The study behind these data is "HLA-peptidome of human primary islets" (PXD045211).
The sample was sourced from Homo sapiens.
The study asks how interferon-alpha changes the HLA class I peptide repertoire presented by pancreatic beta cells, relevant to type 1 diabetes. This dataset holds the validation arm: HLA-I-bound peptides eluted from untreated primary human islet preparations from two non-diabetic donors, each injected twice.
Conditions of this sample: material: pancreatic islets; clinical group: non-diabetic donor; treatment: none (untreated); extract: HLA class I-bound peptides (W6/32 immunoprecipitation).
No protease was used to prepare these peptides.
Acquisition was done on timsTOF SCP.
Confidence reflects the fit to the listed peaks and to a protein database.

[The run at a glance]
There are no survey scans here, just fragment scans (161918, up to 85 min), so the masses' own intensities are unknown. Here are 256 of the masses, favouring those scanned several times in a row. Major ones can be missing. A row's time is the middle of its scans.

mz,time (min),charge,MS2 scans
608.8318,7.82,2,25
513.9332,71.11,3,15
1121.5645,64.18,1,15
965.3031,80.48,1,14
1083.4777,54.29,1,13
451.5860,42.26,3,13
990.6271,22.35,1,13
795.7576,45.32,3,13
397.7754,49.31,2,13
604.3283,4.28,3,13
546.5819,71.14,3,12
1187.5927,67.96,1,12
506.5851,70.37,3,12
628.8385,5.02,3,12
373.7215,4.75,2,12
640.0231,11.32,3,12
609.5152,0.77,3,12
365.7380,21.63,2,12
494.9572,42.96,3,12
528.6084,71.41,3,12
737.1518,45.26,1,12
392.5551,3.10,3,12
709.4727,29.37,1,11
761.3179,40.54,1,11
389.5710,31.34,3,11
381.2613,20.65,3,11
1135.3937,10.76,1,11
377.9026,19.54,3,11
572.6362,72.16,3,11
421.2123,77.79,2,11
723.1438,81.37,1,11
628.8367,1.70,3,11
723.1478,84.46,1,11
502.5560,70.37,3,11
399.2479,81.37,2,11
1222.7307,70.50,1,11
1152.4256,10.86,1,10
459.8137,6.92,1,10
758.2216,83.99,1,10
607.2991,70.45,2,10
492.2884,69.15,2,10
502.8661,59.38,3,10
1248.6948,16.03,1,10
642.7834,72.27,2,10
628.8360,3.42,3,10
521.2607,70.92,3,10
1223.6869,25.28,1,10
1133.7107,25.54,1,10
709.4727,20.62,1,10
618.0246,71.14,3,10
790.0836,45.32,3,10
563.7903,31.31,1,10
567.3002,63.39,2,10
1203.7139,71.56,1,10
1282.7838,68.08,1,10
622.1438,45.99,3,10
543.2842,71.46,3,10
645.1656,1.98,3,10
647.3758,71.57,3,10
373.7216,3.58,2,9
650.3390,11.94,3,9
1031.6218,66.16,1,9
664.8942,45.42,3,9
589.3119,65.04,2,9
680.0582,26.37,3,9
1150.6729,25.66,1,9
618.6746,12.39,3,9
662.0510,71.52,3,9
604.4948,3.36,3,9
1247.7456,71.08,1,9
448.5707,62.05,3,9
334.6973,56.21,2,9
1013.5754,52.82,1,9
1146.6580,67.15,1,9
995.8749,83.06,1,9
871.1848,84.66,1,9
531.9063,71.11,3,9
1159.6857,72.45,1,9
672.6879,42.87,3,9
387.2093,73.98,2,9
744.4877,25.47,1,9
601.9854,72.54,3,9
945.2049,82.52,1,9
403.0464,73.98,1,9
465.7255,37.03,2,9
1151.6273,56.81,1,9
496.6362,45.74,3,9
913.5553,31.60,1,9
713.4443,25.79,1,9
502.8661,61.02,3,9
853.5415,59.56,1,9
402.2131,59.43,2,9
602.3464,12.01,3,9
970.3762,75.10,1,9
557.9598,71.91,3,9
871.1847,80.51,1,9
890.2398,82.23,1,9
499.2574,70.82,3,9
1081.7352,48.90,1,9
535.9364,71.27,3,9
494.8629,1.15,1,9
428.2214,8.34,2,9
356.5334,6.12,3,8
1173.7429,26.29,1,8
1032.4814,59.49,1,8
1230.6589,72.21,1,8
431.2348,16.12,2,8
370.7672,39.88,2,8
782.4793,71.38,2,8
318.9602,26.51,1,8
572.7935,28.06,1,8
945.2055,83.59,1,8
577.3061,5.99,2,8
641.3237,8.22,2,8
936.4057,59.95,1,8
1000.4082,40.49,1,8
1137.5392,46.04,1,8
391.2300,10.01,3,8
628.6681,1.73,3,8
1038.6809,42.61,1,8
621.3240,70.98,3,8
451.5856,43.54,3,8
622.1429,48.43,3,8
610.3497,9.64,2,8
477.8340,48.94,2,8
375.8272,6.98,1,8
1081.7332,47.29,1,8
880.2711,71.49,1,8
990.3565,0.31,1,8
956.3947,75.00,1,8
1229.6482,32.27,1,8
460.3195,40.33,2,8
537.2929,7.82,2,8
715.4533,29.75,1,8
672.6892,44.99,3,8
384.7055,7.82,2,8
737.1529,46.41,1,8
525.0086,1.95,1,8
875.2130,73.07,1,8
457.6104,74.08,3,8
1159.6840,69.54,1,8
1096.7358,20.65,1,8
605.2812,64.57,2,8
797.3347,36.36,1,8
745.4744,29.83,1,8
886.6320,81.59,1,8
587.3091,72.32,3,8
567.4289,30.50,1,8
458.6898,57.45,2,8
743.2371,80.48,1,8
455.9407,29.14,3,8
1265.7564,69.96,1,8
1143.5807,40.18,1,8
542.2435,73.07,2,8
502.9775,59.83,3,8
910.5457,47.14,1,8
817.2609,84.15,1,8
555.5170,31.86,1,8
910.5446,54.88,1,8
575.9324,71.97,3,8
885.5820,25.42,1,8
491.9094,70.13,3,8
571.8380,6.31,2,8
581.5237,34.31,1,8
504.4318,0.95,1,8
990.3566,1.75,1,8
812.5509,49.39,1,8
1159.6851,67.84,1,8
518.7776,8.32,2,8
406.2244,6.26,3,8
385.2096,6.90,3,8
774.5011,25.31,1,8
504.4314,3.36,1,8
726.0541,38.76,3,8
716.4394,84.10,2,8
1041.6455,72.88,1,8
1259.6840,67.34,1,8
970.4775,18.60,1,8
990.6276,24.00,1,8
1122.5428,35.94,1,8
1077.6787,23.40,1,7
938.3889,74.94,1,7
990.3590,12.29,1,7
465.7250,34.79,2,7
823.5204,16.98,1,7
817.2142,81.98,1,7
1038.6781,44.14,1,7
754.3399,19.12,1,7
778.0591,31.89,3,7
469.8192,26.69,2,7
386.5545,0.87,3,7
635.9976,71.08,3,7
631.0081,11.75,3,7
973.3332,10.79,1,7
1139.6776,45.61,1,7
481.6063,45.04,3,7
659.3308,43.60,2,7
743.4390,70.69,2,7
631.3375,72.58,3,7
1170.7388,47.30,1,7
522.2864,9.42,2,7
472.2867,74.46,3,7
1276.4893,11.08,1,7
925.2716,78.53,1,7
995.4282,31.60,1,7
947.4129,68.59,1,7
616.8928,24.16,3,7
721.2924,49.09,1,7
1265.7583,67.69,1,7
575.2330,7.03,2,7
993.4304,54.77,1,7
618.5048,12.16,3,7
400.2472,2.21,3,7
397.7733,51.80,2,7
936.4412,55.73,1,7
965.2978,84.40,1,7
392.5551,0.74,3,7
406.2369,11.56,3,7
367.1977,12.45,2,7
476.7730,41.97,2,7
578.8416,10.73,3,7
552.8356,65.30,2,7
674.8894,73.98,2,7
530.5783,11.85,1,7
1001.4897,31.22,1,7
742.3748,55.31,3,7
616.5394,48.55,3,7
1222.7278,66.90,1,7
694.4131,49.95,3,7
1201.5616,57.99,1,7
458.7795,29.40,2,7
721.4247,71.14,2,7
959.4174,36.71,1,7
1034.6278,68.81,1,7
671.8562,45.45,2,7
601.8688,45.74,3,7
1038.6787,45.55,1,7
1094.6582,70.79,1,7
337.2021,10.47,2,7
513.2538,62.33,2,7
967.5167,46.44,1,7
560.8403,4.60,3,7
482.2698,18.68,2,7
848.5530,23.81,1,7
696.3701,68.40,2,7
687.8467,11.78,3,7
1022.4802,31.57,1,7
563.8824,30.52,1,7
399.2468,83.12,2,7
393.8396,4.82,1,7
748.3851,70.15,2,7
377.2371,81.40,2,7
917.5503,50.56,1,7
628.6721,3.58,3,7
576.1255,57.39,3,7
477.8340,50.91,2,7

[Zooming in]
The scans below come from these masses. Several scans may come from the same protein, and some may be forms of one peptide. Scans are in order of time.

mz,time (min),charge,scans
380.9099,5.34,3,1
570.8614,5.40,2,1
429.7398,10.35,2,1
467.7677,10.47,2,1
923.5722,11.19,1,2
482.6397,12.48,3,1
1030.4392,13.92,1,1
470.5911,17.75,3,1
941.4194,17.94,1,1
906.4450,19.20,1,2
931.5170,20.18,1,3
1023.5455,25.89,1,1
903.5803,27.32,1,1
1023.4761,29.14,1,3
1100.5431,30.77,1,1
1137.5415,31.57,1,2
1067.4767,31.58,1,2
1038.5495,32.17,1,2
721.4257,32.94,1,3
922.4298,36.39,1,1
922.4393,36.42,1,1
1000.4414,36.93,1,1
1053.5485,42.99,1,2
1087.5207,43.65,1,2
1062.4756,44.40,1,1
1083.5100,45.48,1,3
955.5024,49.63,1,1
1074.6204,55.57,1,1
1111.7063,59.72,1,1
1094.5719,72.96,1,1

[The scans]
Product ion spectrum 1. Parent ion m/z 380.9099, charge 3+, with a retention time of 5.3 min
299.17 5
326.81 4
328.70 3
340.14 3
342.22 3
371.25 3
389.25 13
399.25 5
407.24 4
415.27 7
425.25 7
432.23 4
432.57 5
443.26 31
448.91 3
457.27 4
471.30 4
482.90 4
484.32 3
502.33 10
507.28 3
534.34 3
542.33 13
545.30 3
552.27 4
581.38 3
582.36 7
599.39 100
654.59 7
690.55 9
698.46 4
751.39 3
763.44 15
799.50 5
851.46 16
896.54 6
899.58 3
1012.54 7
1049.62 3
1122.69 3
Marked peaks: {"599.39": "y5", "443.26": "b4", "542.33": "b5", "389.25": "y3", "502.33": "y4", "425.25": "b4-H2O", "582.36": "y5-NH3", "415.27": "a4", "799.50": "y7", "698.46": "y6", "342.22": "b3", "484.32": "y4-H2O"}
Potential peptides:
#1 KVNTVPLKNK	very high

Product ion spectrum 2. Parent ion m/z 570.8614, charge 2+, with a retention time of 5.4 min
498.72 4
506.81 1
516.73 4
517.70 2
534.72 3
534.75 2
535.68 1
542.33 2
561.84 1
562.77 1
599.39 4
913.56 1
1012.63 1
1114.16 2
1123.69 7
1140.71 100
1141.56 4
Marked peaks: {"1140.71": "precursor", "599.39": "y5", "542.33": "b5", "913.56": "y8", "561.84": "precursor-H2O 2+", "1012.63": "y9", "506.81": "y9 2+"}
Potential peptides:
#1 KVNTVPLKNK	high
#2 KVKKDRGRGP	very low

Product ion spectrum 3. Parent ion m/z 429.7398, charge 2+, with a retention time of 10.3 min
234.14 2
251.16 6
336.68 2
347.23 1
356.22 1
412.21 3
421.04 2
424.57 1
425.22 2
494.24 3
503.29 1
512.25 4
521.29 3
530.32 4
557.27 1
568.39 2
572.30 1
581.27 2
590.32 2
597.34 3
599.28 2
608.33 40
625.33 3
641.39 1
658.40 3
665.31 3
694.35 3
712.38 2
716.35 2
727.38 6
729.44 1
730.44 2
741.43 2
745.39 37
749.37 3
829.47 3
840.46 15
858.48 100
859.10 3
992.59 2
Marked peaks: {"858.48": "precursor", "608.33": "y6", "745.39": "y7", "727.38": "y7-H2O", "251.16": "b2", "512.25": "b5", "521.29": "y5", "694.35": "b7-H2O", "597.34": "a6", "625.33": "b6", "494.24": "b5-H2O", "234.14": "y2", "590.32": "y6-H2O", "425.22": "b4", "712.38": "b7", "503.29": "y5-H2O", "347.23": "y3"}
Potential peptides:
#1 LHSSSLSK	very high

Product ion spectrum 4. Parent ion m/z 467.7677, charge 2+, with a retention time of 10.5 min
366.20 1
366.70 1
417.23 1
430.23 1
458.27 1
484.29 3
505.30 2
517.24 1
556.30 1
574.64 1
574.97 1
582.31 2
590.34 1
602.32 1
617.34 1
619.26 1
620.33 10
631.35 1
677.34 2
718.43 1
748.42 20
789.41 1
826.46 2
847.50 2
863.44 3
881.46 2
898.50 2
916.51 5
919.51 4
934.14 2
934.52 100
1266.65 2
Marked peaks: {"934.52": "precursor", "748.42": "y7", "620.33": "y6", "847.50": "y8", "505.30": "y5", "366.20": "b7 2+", "430.23": "b4", "366.70": "b7 2+ isotope", "602.32": "y6-H2O"}
Potential peptides:
#1 SVKDSLTGK	very high

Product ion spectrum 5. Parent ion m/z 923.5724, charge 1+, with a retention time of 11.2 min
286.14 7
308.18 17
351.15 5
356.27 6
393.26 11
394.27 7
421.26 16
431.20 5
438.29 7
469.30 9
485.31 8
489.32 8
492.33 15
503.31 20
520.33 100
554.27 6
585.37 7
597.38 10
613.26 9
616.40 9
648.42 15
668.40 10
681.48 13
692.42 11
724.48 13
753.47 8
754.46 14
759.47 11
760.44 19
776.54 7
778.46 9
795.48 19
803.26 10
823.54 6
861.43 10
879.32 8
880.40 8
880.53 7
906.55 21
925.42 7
Marked peaks: {"520.33": "b5", "906.55": "precursor-NH3", "503.31": "y4", "760.44": "b7-NH3", "308.18": "b3", "421.26": "b4", "648.42": "b6", "492.33": "a5", "393.26": "a4", "759.47": "b7-H2O", "616.40": "y5", "485.31": "y4-H2O", "753.47": "y6"}
Potential peptides:
#1 LGHLVKEK	very high

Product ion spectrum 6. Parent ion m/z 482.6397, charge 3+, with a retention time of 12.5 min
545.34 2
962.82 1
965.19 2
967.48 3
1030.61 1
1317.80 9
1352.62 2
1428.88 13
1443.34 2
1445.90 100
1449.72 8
Marked peaks: {"1445.90": "precursor", "1317.80": "y10", "545.34": "b4", "1030.61": "b8"}
Potential peptides:
#1 KLRFVEKEIRK	high

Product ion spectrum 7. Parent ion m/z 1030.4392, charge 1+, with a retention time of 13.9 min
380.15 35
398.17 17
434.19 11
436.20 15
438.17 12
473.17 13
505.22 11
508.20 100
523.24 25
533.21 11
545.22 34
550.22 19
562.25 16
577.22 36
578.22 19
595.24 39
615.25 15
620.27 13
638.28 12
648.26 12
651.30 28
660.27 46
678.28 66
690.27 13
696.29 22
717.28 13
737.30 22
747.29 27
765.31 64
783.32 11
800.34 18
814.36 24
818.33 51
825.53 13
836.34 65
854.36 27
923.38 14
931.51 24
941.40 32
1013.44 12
Marked peaks: {"508.20": "b4", "678.28": "b6-H2O", "836.34": "b8-H2O", "765.31": "b7-H2O", "595.24": "b5", "577.22": "b5-H2O", "380.15": "b3", "941.40": "b9", "651.30": "y7", "854.36": "b8", "523.24": "y6", "814.36": "y8", "696.29": "b6", "578.22": "b5-NH3", "436.20": "y5", "923.38": "b9-H2O", "783.32": "b7", "505.22": "y6-H2O"}
Potential peptides:
#1 SEYQSTSASA	very high

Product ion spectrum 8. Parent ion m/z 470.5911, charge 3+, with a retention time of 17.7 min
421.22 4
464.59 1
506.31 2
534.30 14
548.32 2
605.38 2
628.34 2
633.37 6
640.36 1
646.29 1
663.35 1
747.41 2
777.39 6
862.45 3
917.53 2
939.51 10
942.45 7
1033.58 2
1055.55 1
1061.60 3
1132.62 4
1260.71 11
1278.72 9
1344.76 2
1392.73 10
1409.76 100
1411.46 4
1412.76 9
Marked peaks: {"1409.76": "precursor", "534.30": "b4", "1260.71": "b11", "633.37": "b5", "777.39": "y7", "1132.62": "b10", "421.22": "b3", "1061.60": "b9", "862.45": "b7", "548.32": "y5", "506.31": "a4", "747.41": "b6", "1033.58": "a9", "605.38": "a5", "464.59": "precursor-H2O 3+", "663.35": "y6"}
Potential peptides:
#1 RTYLVNDKAAKM	very high

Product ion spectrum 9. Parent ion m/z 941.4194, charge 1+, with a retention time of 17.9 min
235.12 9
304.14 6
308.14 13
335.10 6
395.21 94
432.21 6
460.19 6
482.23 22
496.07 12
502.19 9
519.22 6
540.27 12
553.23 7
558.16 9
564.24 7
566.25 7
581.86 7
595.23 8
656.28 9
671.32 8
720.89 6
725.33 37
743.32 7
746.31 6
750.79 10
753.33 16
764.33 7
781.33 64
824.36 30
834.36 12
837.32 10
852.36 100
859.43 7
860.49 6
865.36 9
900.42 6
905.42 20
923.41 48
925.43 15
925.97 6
Marked peaks: {"852.36": "b8", "395.21": "y4", "781.33": "b7", "923.41": "precursor-H2O", "725.33": "y7", "482.23": "y5", "753.33": "a7", "834.36": "b8-H2O", "235.12": "PH internal", "460.19": "b4"}
Potential peptides:
#1 SEWGSPHAA	very high

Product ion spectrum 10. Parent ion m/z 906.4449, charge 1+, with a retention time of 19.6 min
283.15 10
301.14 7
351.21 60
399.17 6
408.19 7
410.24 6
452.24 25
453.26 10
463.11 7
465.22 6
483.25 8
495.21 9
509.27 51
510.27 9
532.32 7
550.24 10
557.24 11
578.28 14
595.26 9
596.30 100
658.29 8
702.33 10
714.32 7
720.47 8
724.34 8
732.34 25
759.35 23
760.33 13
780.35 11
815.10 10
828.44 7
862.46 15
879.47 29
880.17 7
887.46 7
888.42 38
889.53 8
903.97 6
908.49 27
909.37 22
Marked peaks: {"596.30": "y6", "351.21": "y3", "509.27": "y5", "888.42": "precursor-H2O", "452.24": "y4", "732.34": "a7", "759.35": "y7", "578.28": "y6-H2O", "760.33": "b7", "283.15": "a2", "595.26": "b6-H2O"}
Potential peptides:
#1 FYSGTGFK	very high

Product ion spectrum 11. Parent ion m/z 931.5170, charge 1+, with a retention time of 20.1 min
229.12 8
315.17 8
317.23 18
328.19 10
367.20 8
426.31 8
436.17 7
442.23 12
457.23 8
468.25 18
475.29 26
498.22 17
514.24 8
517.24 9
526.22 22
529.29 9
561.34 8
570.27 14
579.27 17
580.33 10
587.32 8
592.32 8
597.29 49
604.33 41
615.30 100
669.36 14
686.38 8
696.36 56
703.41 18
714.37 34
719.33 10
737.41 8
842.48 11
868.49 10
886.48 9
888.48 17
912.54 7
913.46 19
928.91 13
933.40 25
Marked peaks: {"615.30": "b6", "696.36": "b7-H2O", "597.29": "b6-H2O", "604.33": "y6", "714.37": "b7", "475.29": "y5", "317.23": "y3", "703.41": "y7", "842.48": "b8", "328.19": "b3", "587.32": "y6-NH3", "457.23": "b4", "514.24": "b5", "686.38": "y7-NH3", "229.12": "b2"}
Potential peptides:
#1 VEVEGTVKA	very high

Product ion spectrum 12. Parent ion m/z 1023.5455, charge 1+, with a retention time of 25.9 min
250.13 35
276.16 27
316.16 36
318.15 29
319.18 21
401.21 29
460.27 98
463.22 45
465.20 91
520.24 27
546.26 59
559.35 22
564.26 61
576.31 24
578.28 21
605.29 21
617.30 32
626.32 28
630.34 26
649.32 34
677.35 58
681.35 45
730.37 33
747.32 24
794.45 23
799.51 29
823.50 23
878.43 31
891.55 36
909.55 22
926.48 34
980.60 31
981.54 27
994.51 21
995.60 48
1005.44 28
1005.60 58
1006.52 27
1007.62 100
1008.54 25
Marked peaks: {"460.27": "y4", "465.20": "b4", "564.26": "b5", "546.26": "b5-H2O", "677.35": "b6", "463.22": "FSEV internal", "316.16": "SEV internal", "730.37": "b7-H2O", "1006.52": "precursor-NH3", "276.16": "y2", "559.35": "y5"}
Potential peptides:
#1 TFSEVLAEK	high
#2 TLADYLAKE	very low

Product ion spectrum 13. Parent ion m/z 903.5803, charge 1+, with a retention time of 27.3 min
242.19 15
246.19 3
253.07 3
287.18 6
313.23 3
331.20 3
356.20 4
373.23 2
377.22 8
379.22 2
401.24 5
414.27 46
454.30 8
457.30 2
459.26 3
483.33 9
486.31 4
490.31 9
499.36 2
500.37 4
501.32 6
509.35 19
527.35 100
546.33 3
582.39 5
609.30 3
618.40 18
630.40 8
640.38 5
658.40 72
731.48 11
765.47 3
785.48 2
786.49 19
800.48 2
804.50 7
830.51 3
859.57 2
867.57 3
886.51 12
Marked peaks: {"527.35": "b5", "658.40": "b6", "414.27": "b4", "509.35": "b5-H2O", "786.49": "b7", "618.40": "y5", "242.19": "LK internal", "731.48": "y6", "490.31": "y4", "377.22": "y3", "630.40": "a6", "501.32": "KIMK internal", "640.38": "b6-H2O", "486.31": "LKIM internal", "313.23": "ALK internal", "246.19": "y2", "499.36": "a5", "785.48": "y7-NH3", "373.23": "KIM internal"}
Potential peptides:
#1 TALKIMKV	very high

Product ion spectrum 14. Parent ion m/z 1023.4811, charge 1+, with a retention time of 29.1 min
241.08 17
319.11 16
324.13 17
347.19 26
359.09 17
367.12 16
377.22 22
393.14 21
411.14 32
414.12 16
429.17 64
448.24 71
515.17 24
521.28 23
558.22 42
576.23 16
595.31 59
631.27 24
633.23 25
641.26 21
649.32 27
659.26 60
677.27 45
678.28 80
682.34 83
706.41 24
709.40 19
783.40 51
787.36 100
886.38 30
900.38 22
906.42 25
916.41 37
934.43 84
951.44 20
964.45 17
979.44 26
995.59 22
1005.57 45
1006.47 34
Marked peaks: {"787.36": "b7-H2O", "934.43": "b8", "682.34": "y6", "448.24": "y4", "429.17": "b4", "659.26": "b6-H2O", "595.31": "y5", "783.40": "y7", "677.27": "b6", "558.22": "b5-H2O", "916.41": "b8-H2O", "1006.47": "precursor-NH3", "411.14": "b4-H2O", "347.19": "y3", "906.42": "a8", "377.22": "FTK internal", "241.08": "b2", "576.23": "b5"}
Potential peptides:
#1 [-17.0265]-QETSFTKEA	very high

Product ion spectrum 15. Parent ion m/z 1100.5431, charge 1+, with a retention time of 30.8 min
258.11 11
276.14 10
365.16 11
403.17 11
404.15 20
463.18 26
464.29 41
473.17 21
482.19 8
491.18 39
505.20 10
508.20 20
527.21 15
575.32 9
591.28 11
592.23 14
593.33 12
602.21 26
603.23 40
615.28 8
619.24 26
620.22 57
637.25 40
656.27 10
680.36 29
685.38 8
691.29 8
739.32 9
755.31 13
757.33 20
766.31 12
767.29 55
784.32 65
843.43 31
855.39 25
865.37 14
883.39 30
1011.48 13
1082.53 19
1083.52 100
Marked peaks: {"1083.52": "precursor-NH3", "784.32": "b6", "620.22": "b5-NH3", "767.29": "b6-NH3", "464.29": "y4", "637.25": "b5", "491.18": "b4-NH3", "843.43": "y7", "883.39": "b7", "680.36": "y6", "619.24": "b5-H2O", "855.39": "a7", "508.20": "b4", "1082.53": "precursor-H2O", "527.21": "YSEF internal", "865.37": "b7-H2O", "1011.48": "b8", "766.31": "b6-H2O", "593.33": "y5", "258.11": "b2", "575.32": "y5-H2O"}
Potential peptides:
#1 QEYSEFVKA	very high

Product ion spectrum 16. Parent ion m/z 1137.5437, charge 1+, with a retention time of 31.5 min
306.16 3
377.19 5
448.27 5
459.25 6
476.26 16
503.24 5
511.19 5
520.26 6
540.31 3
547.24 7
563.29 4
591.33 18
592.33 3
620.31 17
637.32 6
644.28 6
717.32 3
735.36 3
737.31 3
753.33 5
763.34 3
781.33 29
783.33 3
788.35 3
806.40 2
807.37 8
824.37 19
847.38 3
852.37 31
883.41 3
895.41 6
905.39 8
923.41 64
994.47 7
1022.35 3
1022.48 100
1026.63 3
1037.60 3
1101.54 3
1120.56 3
Against scan 9, the neutral mass is about 196.12 Da heavier. Recurring here: that scan's b7 and b8. Moved by the same mass: scan 9's y4 to 591.33 (y6 here).
Marked peaks: {"1022.48": "b10", "923.41": "b9", "852.37": "b8", "781.33": "b7", "824.37": "a8", "591.33": "y6", "476.26": "PHAAV internal", "905.39": "b9-H2O", "994.47": "a10", "644.28": "b6", "895.41": "a9", "377.19": "PHAA internal", "763.34": "b7-H2O", "592.33": "y6 isotope", "735.36": "y8", "306.16": "PHA internal"}
Potential peptides:
#1 SEWGSPHAAVP	very high

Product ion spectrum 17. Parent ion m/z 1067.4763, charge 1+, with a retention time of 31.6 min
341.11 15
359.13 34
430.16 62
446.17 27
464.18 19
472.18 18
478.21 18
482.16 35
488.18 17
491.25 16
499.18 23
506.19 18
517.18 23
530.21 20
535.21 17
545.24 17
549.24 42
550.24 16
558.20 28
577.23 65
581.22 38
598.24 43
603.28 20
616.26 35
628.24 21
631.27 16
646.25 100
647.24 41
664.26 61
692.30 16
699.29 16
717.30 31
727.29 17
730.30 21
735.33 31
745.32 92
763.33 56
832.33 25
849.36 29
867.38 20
Marked peaks: {"646.25": "b6-H2O", "745.32": "b7-H2O", "577.23": "b5", "430.16": "b4", "664.26": "b6", "763.33": "b7", "647.24": "b6-NH3", "735.33": "y7-H2O", "867.38": "y8", "464.18": "NDFS internal", "506.19": "ENDF internal", "491.25": "y5"}
Potential peptides:
#1 AENDFSVSQA	very high

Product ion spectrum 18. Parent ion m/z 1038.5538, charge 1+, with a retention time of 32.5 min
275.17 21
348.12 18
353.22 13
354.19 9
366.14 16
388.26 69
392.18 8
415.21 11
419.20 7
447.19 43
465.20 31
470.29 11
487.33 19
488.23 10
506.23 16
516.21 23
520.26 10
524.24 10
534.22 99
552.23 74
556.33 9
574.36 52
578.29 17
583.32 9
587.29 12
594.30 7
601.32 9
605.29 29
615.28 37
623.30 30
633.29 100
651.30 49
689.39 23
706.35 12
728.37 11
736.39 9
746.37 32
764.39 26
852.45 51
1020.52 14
Marked peaks: {"633.29": "b6-H2O", "534.22": "b5-H2O", "552.23": "b5", "388.26": "y3", "574.36": "y5", "852.45": "y7", "651.30": "b6", "447.19": "b4-H2O", "746.37": "b7-H2O", "465.20": "b4", "623.30": "a6", "764.39": "b7", "689.39": "y6", "275.17": "y2", "487.33": "y4", "348.12": "YDS-H2O internal", "366.14": "YDS internal", "470.29": "y4-NH3", "524.24": "a5", "736.39": "a7"}
Potential peptides:
#1 SVYDSVLQK	very high

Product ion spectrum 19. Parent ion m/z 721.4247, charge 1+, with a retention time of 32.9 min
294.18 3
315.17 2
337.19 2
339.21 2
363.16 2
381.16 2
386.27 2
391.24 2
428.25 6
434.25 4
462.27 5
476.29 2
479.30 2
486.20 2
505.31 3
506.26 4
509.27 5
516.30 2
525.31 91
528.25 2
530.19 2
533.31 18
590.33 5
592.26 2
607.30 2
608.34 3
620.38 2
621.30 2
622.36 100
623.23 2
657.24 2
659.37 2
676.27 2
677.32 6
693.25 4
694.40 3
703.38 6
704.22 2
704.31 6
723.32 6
Marked peaks: {"622.36": "y7", "525.31": "y6", "533.31": "b6", "428.25": "y5", "462.27": "b5", "590.33": "b7", "434.25": "PPPAA internal", "505.31": "a6", "294.18": "b3", "337.19": "PPAA internal", "391.24": "b4"}
Potential peptides:
#1 VPPPAAGI	very high

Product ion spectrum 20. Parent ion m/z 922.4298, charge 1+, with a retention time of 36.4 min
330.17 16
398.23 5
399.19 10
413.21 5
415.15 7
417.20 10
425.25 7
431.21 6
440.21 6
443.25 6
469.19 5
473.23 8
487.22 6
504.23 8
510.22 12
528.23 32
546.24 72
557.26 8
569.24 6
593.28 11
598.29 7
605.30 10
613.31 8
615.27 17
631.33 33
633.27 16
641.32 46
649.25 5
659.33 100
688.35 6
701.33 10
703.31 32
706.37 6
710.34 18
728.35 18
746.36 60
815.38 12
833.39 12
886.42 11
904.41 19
Marked peaks: {"659.33": "b6", "546.24": "b5", "746.36": "b7", "641.32": "b6-H2O", "631.33": "a6", "528.23": "b5-H2O", "728.35": "b7-H2O", "330.17": "b3", "815.38": "b8-H2O", "833.39": "b8", "593.28": "y6", "417.20": "TDLS internal", "688.35": "y7-H2O", "431.21": "b4", "443.25": "ITDL internal", "706.37": "y7", "413.21": "b4-H2O"}
Potential peptides:
#1 SEITDLSSA	high

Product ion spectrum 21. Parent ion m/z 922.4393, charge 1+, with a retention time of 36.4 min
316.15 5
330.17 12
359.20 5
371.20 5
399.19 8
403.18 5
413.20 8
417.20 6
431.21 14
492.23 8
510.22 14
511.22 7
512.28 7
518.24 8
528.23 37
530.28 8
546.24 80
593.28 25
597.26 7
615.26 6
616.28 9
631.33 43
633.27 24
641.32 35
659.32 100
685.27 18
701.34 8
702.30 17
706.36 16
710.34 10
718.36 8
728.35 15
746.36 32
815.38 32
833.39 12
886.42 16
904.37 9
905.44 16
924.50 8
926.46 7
The same precursor as scan 20 and at about the same time. Recurring here: that scan's b3, b4, b5, b6, b7, b8, y6 and y7.
Marked peaks: {"659.32": "b6", "546.24": "b5", "631.33": "a6", "528.23": "b5-H2O", "641.32": "b6-H2O", "815.38": "b8-H2O", "746.36": "b7", "593.28": "y6", "706.36": "y7", "728.35": "b7-H2O", "431.21": "b4", "833.39": "b8", "330.17": "b3", "718.36": "a7", "413.20": "b4-H2O", "518.24": "a5", "417.20": "TDLS internal", "403.18": "DLSS internal", "359.20": "y4-H2O", "316.15": "DLS internal"}
Potential peptides:
#1 SEITDLSSA	very high

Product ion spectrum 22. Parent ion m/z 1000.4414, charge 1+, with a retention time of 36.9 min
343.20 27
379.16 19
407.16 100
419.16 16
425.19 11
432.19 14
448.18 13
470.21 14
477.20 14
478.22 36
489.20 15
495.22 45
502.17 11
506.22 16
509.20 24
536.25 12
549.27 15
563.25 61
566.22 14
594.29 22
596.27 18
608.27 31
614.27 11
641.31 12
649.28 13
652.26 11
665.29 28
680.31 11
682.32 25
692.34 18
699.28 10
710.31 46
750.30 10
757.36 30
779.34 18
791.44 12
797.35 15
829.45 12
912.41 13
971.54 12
Marked peaks: {"407.16": "b3", "563.25": "b5", "710.31": "b6", "495.22": "y5", "757.36": "y7", "682.32": "a6", "594.29": "y6", "379.16": "a3", "779.34": "b7-H2O", "506.22": "b4", "797.35": "b7", "489.20": "b4-NH3", "477.20": "y5-H2O"}
Potential peptides:
#1 NEYVGFSNA	very high

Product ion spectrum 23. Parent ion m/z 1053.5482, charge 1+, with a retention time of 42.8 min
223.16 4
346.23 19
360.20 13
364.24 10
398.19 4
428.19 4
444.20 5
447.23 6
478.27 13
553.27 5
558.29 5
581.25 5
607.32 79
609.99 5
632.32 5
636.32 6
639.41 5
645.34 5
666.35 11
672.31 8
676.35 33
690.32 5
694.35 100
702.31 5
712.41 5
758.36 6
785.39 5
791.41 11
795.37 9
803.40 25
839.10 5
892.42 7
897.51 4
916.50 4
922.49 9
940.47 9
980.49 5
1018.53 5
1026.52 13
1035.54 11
Marked peaks: {"694.35": "b6", "607.32": "b5", "676.35": "b6-H2O", "803.40": "y7", "360.20": "y3", "478.27": "b4", "666.35": "a6", "1035.54": "precursor-H2O", "791.41": "b7", "364.24": "b3", "672.31": "y6-H2O", "447.23": "y4", "444.20": "LNES internal", "785.39": "y7-H2O", "690.32": "y6", "428.19": "NESP internal", "916.50": "y8", "223.16": "a2"}
Potential peptides:
#1 HLLNESPML	very high

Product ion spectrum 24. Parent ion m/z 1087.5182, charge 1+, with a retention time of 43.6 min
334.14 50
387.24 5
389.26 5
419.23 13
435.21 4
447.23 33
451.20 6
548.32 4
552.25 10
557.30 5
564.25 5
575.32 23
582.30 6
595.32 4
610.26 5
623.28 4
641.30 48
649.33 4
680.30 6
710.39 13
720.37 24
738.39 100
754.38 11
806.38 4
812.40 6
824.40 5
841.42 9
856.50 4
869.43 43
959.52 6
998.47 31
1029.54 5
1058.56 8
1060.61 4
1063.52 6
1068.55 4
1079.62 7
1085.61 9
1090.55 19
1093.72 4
Marked peaks: {"738.39": "b6", "334.14": "b3", "641.30": "y5", "869.43": "b7", "447.23": "b4", "998.47": "b8", "720.37": "b6-H2O", "575.32": "b5", "710.39": "a6", "419.23": "a4", "754.38": "y6", "552.25": "KYME internal", "841.42": "a7", "389.26": "FLK internal", "623.28": "y5-H2O"}
Potential peptides:
#1 GEFLKYMEA	very high

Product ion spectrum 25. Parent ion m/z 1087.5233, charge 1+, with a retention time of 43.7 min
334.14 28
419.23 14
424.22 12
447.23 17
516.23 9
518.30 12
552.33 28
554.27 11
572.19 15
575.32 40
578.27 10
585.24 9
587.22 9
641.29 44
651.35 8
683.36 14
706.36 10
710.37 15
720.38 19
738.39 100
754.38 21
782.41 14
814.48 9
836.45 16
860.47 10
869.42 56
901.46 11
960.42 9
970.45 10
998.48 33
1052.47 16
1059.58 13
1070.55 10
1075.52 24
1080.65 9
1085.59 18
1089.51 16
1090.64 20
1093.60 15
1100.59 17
Same precursor as scan 24 and at about the same time. The peaks in common include scan 24's b3, b4, b5, b6, b7, b8, y5 and y6.
Marked peaks: {"738.39": "b6", "869.42": "b7", "641.29": "y5", "575.32": "b5", "998.48": "b8", "334.14": "b3", "754.38": "y6", "720.38": "b6-H2O", "447.23": "b4", "419.23": "a4", "518.30": "EFLK internal", "901.46": "y7"}
Potential peptides:
#1 GEFLKYMEA	very high

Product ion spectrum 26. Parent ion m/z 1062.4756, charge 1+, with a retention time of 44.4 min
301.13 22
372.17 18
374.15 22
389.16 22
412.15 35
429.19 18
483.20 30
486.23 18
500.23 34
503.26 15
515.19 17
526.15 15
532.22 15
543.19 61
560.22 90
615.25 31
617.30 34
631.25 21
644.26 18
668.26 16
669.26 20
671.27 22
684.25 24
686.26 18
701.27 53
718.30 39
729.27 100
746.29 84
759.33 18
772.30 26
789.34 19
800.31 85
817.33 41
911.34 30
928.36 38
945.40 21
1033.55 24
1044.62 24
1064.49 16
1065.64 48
Marked peaks: {"729.27": "b6-NH3", "560.22": "b5", "800.31": "b7-NH3", "746.29": "b6", "543.19": "b5-NH3", "817.33": "b7", "718.30": "a6", "928.36": "b8-NH3", "617.30": "y5", "500.23": "QNWA internal", "301.13": "NW internal", "374.15": "MQN internal", "945.40": "b8", "789.34": "a7", "372.17": "NWA internal", "429.19": "QNW internal", "486.23": "y4-NH3", "503.26": "y4", "532.22": "a5"}
Potential peptides:
#1 GEMQNWAQV	very high

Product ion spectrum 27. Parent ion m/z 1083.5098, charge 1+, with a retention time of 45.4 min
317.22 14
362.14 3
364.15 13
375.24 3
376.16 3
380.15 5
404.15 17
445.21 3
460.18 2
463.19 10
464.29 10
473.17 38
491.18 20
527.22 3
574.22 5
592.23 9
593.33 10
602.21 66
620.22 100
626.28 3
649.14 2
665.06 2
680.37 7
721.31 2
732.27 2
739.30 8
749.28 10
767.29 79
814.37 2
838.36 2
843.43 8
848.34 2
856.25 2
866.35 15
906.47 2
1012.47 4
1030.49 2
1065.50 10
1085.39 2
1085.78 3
Against scan 15, the neutral mass is about 17.03 Da lighter. The peaks in common include that scan's y4, y5, y6 and y7. Moved by the same mass: scan 15's b4 to 491.18, b5 to 620.22, b6 to 767.29, b7 to 866.35.
Marked peaks: {"620.22": "b5", "767.29": "b6", "602.21": "b5-H2O", "473.17": "b4-H2O", "491.18": "b4", "404.15": "b3", "866.35": "b7", "317.22": "y3", "364.15": "SEF internal", "464.29": "y4", "749.28": "b6-H2O", "593.33": "y5", "1065.50": "precursor-H2O", "592.23": "a5", "843.43": "y7", "739.30": "a6", "680.37": "y6", "380.15": "EYS internal", "376.16": "a3", "375.24": "FVK internal", "527.22": "YSEF internal", "848.34": "b7-H2O", "838.36": "a7"}
Potential peptides:
#1 [-17.0265]-QEYSEFVKA	very high

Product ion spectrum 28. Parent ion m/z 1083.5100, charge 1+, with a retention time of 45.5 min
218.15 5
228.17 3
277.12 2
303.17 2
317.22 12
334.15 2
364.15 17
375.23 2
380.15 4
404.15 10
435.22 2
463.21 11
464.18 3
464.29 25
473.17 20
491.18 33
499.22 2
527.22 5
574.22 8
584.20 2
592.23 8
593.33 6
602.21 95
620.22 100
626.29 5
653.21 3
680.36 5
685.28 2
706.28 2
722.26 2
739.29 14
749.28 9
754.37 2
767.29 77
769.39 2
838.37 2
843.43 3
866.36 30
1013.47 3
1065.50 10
Same precursor as scan 27 and at about the same time. The peaks in common include that scan's b5, b6, b7, y3, y4, y5, y6 and y7.
Marked peaks: {"620.22": "b5", "602.21": "b5-H2O", "767.29": "b6", "491.18": "b4", "866.36": "b7", "464.29": "y4", "473.17": "b4-H2O", "364.15": "SEF internal", "739.29": "a6", "317.22": "y3", "404.15": "b3", "1065.50": "precursor-H2O", "749.28": "b6-H2O", "592.23": "a5", "593.33": "y5", "527.22": "YSEF internal", "218.15": "y2", "680.36": "y6", "380.15": "EYS internal", "228.17": "VK internal", "843.43": "y7", "277.12": "EF internal", "838.37": "a7"}
Potential peptides:
#1 [-17.0265]-QEYSEFVKA	very high

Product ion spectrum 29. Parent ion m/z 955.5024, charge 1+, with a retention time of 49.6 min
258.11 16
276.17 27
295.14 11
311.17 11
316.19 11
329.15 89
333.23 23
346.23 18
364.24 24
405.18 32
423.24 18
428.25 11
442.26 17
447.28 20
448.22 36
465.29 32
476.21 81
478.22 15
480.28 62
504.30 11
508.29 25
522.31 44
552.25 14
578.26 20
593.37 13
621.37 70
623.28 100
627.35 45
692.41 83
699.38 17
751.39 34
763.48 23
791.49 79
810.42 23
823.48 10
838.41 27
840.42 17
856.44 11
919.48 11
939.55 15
Marked peaks: {"623.28": "b6", "329.15": "b4", "476.21": "b5", "480.28": "y4", "627.35": "y5", "448.22": "a5", "751.39": "b7", "838.41": "b8", "810.42": "a8", "423.24": "FFK internal", "258.11": "b3"}
Potential peptides:
#1 DAAAFFKSV	very high

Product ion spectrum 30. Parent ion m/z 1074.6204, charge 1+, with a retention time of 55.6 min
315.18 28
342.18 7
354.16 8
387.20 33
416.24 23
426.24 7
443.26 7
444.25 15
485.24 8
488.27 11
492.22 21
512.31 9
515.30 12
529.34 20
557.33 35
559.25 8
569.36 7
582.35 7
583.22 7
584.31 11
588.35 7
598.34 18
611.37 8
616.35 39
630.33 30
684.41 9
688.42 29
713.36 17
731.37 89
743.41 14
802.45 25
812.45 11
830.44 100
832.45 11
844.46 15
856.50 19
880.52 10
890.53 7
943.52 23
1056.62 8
Marked peaks: {"830.44": "b7", "731.37": "b6", "616.35": "b5", "387.20": "b3", "688.42": "y6", "315.18": "WK internal", "802.45": "a7", "943.52": "b8", "856.50": "y7-H2O", "598.34": "b5-H2O", "713.36": "b6-H2O", "444.25": "KTDV internal", "515.30": "b4", "1056.62": "precursor-H2O", "588.35": "a5"}
Potential peptides:
#1 SLWKTDVIL	very high

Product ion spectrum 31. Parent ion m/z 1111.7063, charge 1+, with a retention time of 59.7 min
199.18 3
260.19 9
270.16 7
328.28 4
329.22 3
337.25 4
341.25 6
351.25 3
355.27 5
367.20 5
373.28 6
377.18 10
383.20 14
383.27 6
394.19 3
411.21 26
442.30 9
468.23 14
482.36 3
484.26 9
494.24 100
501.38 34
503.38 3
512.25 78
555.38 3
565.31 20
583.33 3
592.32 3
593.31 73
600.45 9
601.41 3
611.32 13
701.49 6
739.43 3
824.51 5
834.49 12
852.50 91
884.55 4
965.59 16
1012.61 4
Marked peaks: {"494.24": "b4-H2O", "852.50": "b7", "512.25": "b4", "593.31": "b5-H2O", "501.38": "y4", "965.59": "b8", "611.32": "b5", "834.49": "b7-H2O", "484.26": "a4", "260.19": "y2", "600.45": "y5", "373.28": "y3", "341.25": "VKL internal", "824.51": "a7", "355.27": "y3-H2O", "884.55": "y7", "739.43": "b6", "583.33": "a5"}
Potential peptides:
#1 INHFVKLLK	very high

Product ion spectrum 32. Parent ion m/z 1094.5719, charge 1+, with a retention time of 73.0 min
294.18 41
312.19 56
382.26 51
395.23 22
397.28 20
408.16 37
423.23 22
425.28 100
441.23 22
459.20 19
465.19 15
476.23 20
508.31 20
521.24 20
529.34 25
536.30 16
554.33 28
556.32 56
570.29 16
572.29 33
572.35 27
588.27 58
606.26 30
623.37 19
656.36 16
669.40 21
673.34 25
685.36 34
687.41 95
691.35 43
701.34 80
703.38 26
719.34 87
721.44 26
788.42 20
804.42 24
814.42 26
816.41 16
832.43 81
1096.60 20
Marked peaks: {"425.28": "PTLL internal", "687.41": "y6", "719.34": "b6", "832.43": "b7", "701.34": "b6-H2O", "556.32": "PTLLM internal", "312.19": "PTL internal", "691.35": "a6", "294.18": "PTL-H2O internal", "408.16": "b3", "606.26": "b5", "572.35": "y5-H2O", "814.42": "b7-H2O", "441.23": "EPTL internal", "669.40": "y6-H2O", "459.20": "MEPT internal"}
Potential peptides:
#1 FMEPTLLML	very high

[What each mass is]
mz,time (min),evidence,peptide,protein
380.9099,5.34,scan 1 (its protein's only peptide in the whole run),KVNTVPLKNK,TBC1D22B (rests on one peptide)
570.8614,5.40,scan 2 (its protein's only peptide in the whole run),KVNTVPLKNK,TBC1D22B (rests on one peptide)
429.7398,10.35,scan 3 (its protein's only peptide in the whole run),LHSSSLSK,ZNF879 (rests on one peptide)
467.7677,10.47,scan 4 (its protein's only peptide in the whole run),SVKDSLTGK,PHLPP1 (rests on one peptide)
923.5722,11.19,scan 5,LGHLVKEK,DARS1
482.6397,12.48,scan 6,KLRFVEKEIRK,ATP6V0A1
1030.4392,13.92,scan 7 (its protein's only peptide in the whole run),SEYQSTSASA,MARCHF7 (rests on one peptide)
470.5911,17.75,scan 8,RTYLVNDKAAKM,SLC30A8
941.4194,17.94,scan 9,SEWGSPHAA,PPY
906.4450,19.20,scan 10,FYSGTGFK,ATP6V0A1
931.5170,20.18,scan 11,VEVEGTVKA,ACACA
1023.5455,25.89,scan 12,TFSEVLAEK,ZC3H11A
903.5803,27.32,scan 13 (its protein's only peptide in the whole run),TALKIMKV,MLX (rests on one peptide)
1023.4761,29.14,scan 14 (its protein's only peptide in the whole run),[-17.0265]-QETSFTKEA,TPT1 (or a close relative) (rests on one peptide)
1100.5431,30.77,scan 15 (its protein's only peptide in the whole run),QEYSEFVKA,ARHGAP29 (rests on one peptide)
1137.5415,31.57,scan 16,SEWGSPHAAVP,PPY
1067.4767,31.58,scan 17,AENDFSVSQA,ABCF1
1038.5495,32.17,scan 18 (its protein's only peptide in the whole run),SVYDSVLQK,SYNE1 (rests on one peptide)
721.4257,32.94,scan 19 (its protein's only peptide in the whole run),VPPPAAGI,CITED4 (rests on one peptide)
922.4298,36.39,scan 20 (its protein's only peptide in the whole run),SEITDLSSA,TRAK2 (rests on one peptide)
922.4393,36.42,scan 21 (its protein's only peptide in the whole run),SEITDLSSA,TRAK2 (rests on one peptide)
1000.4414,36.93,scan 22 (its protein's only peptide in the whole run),NEYVGFSNA,GLS (rests on one peptide)
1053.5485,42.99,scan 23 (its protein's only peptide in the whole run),HLLNESPML,NUP205 (rests on one peptide)
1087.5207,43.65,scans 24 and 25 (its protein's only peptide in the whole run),GEFLKYMEA,KPNB1 (rests on one peptide)
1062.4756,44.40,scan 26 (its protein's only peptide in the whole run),GEMQNWAQV,RTKN (rests on one peptide)
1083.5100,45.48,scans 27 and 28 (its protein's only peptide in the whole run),[-17.0265]-QEYSEFVKA,ARHGAP29 (rests on one peptide)
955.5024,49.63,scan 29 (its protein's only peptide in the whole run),DAAAFFKSV,SLC9A7 (rests on one peptide)
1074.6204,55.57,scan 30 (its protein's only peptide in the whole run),SLWKTDVIL,NMES1 (rests on one peptide)
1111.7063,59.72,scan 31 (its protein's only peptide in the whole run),INHFVKLLK,THAP9 (rests on one peptide)
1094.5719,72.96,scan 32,FMEPTLLML,ABCF1

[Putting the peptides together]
- Scans 6 and 10: 2 peptides of V-type proton ATPase 116 kDa subunit a 1 (ATP6V0A1, Q93050). These scans cover residues 64-74 and 814-821 of its 837 residues.
- Scans 9 and 16: 2 peptides of Pancreatic polypeptide prohormone (PPY, P01298). These scans cover residues 77-87 of its 95 residues.
- Scans 17 and 32: 2 peptides of ATP-binding cassette sub-family F member 1 (ABCF1, Q8NE71). These scans cover residues 280-289 and 467-475 of its 845 residues.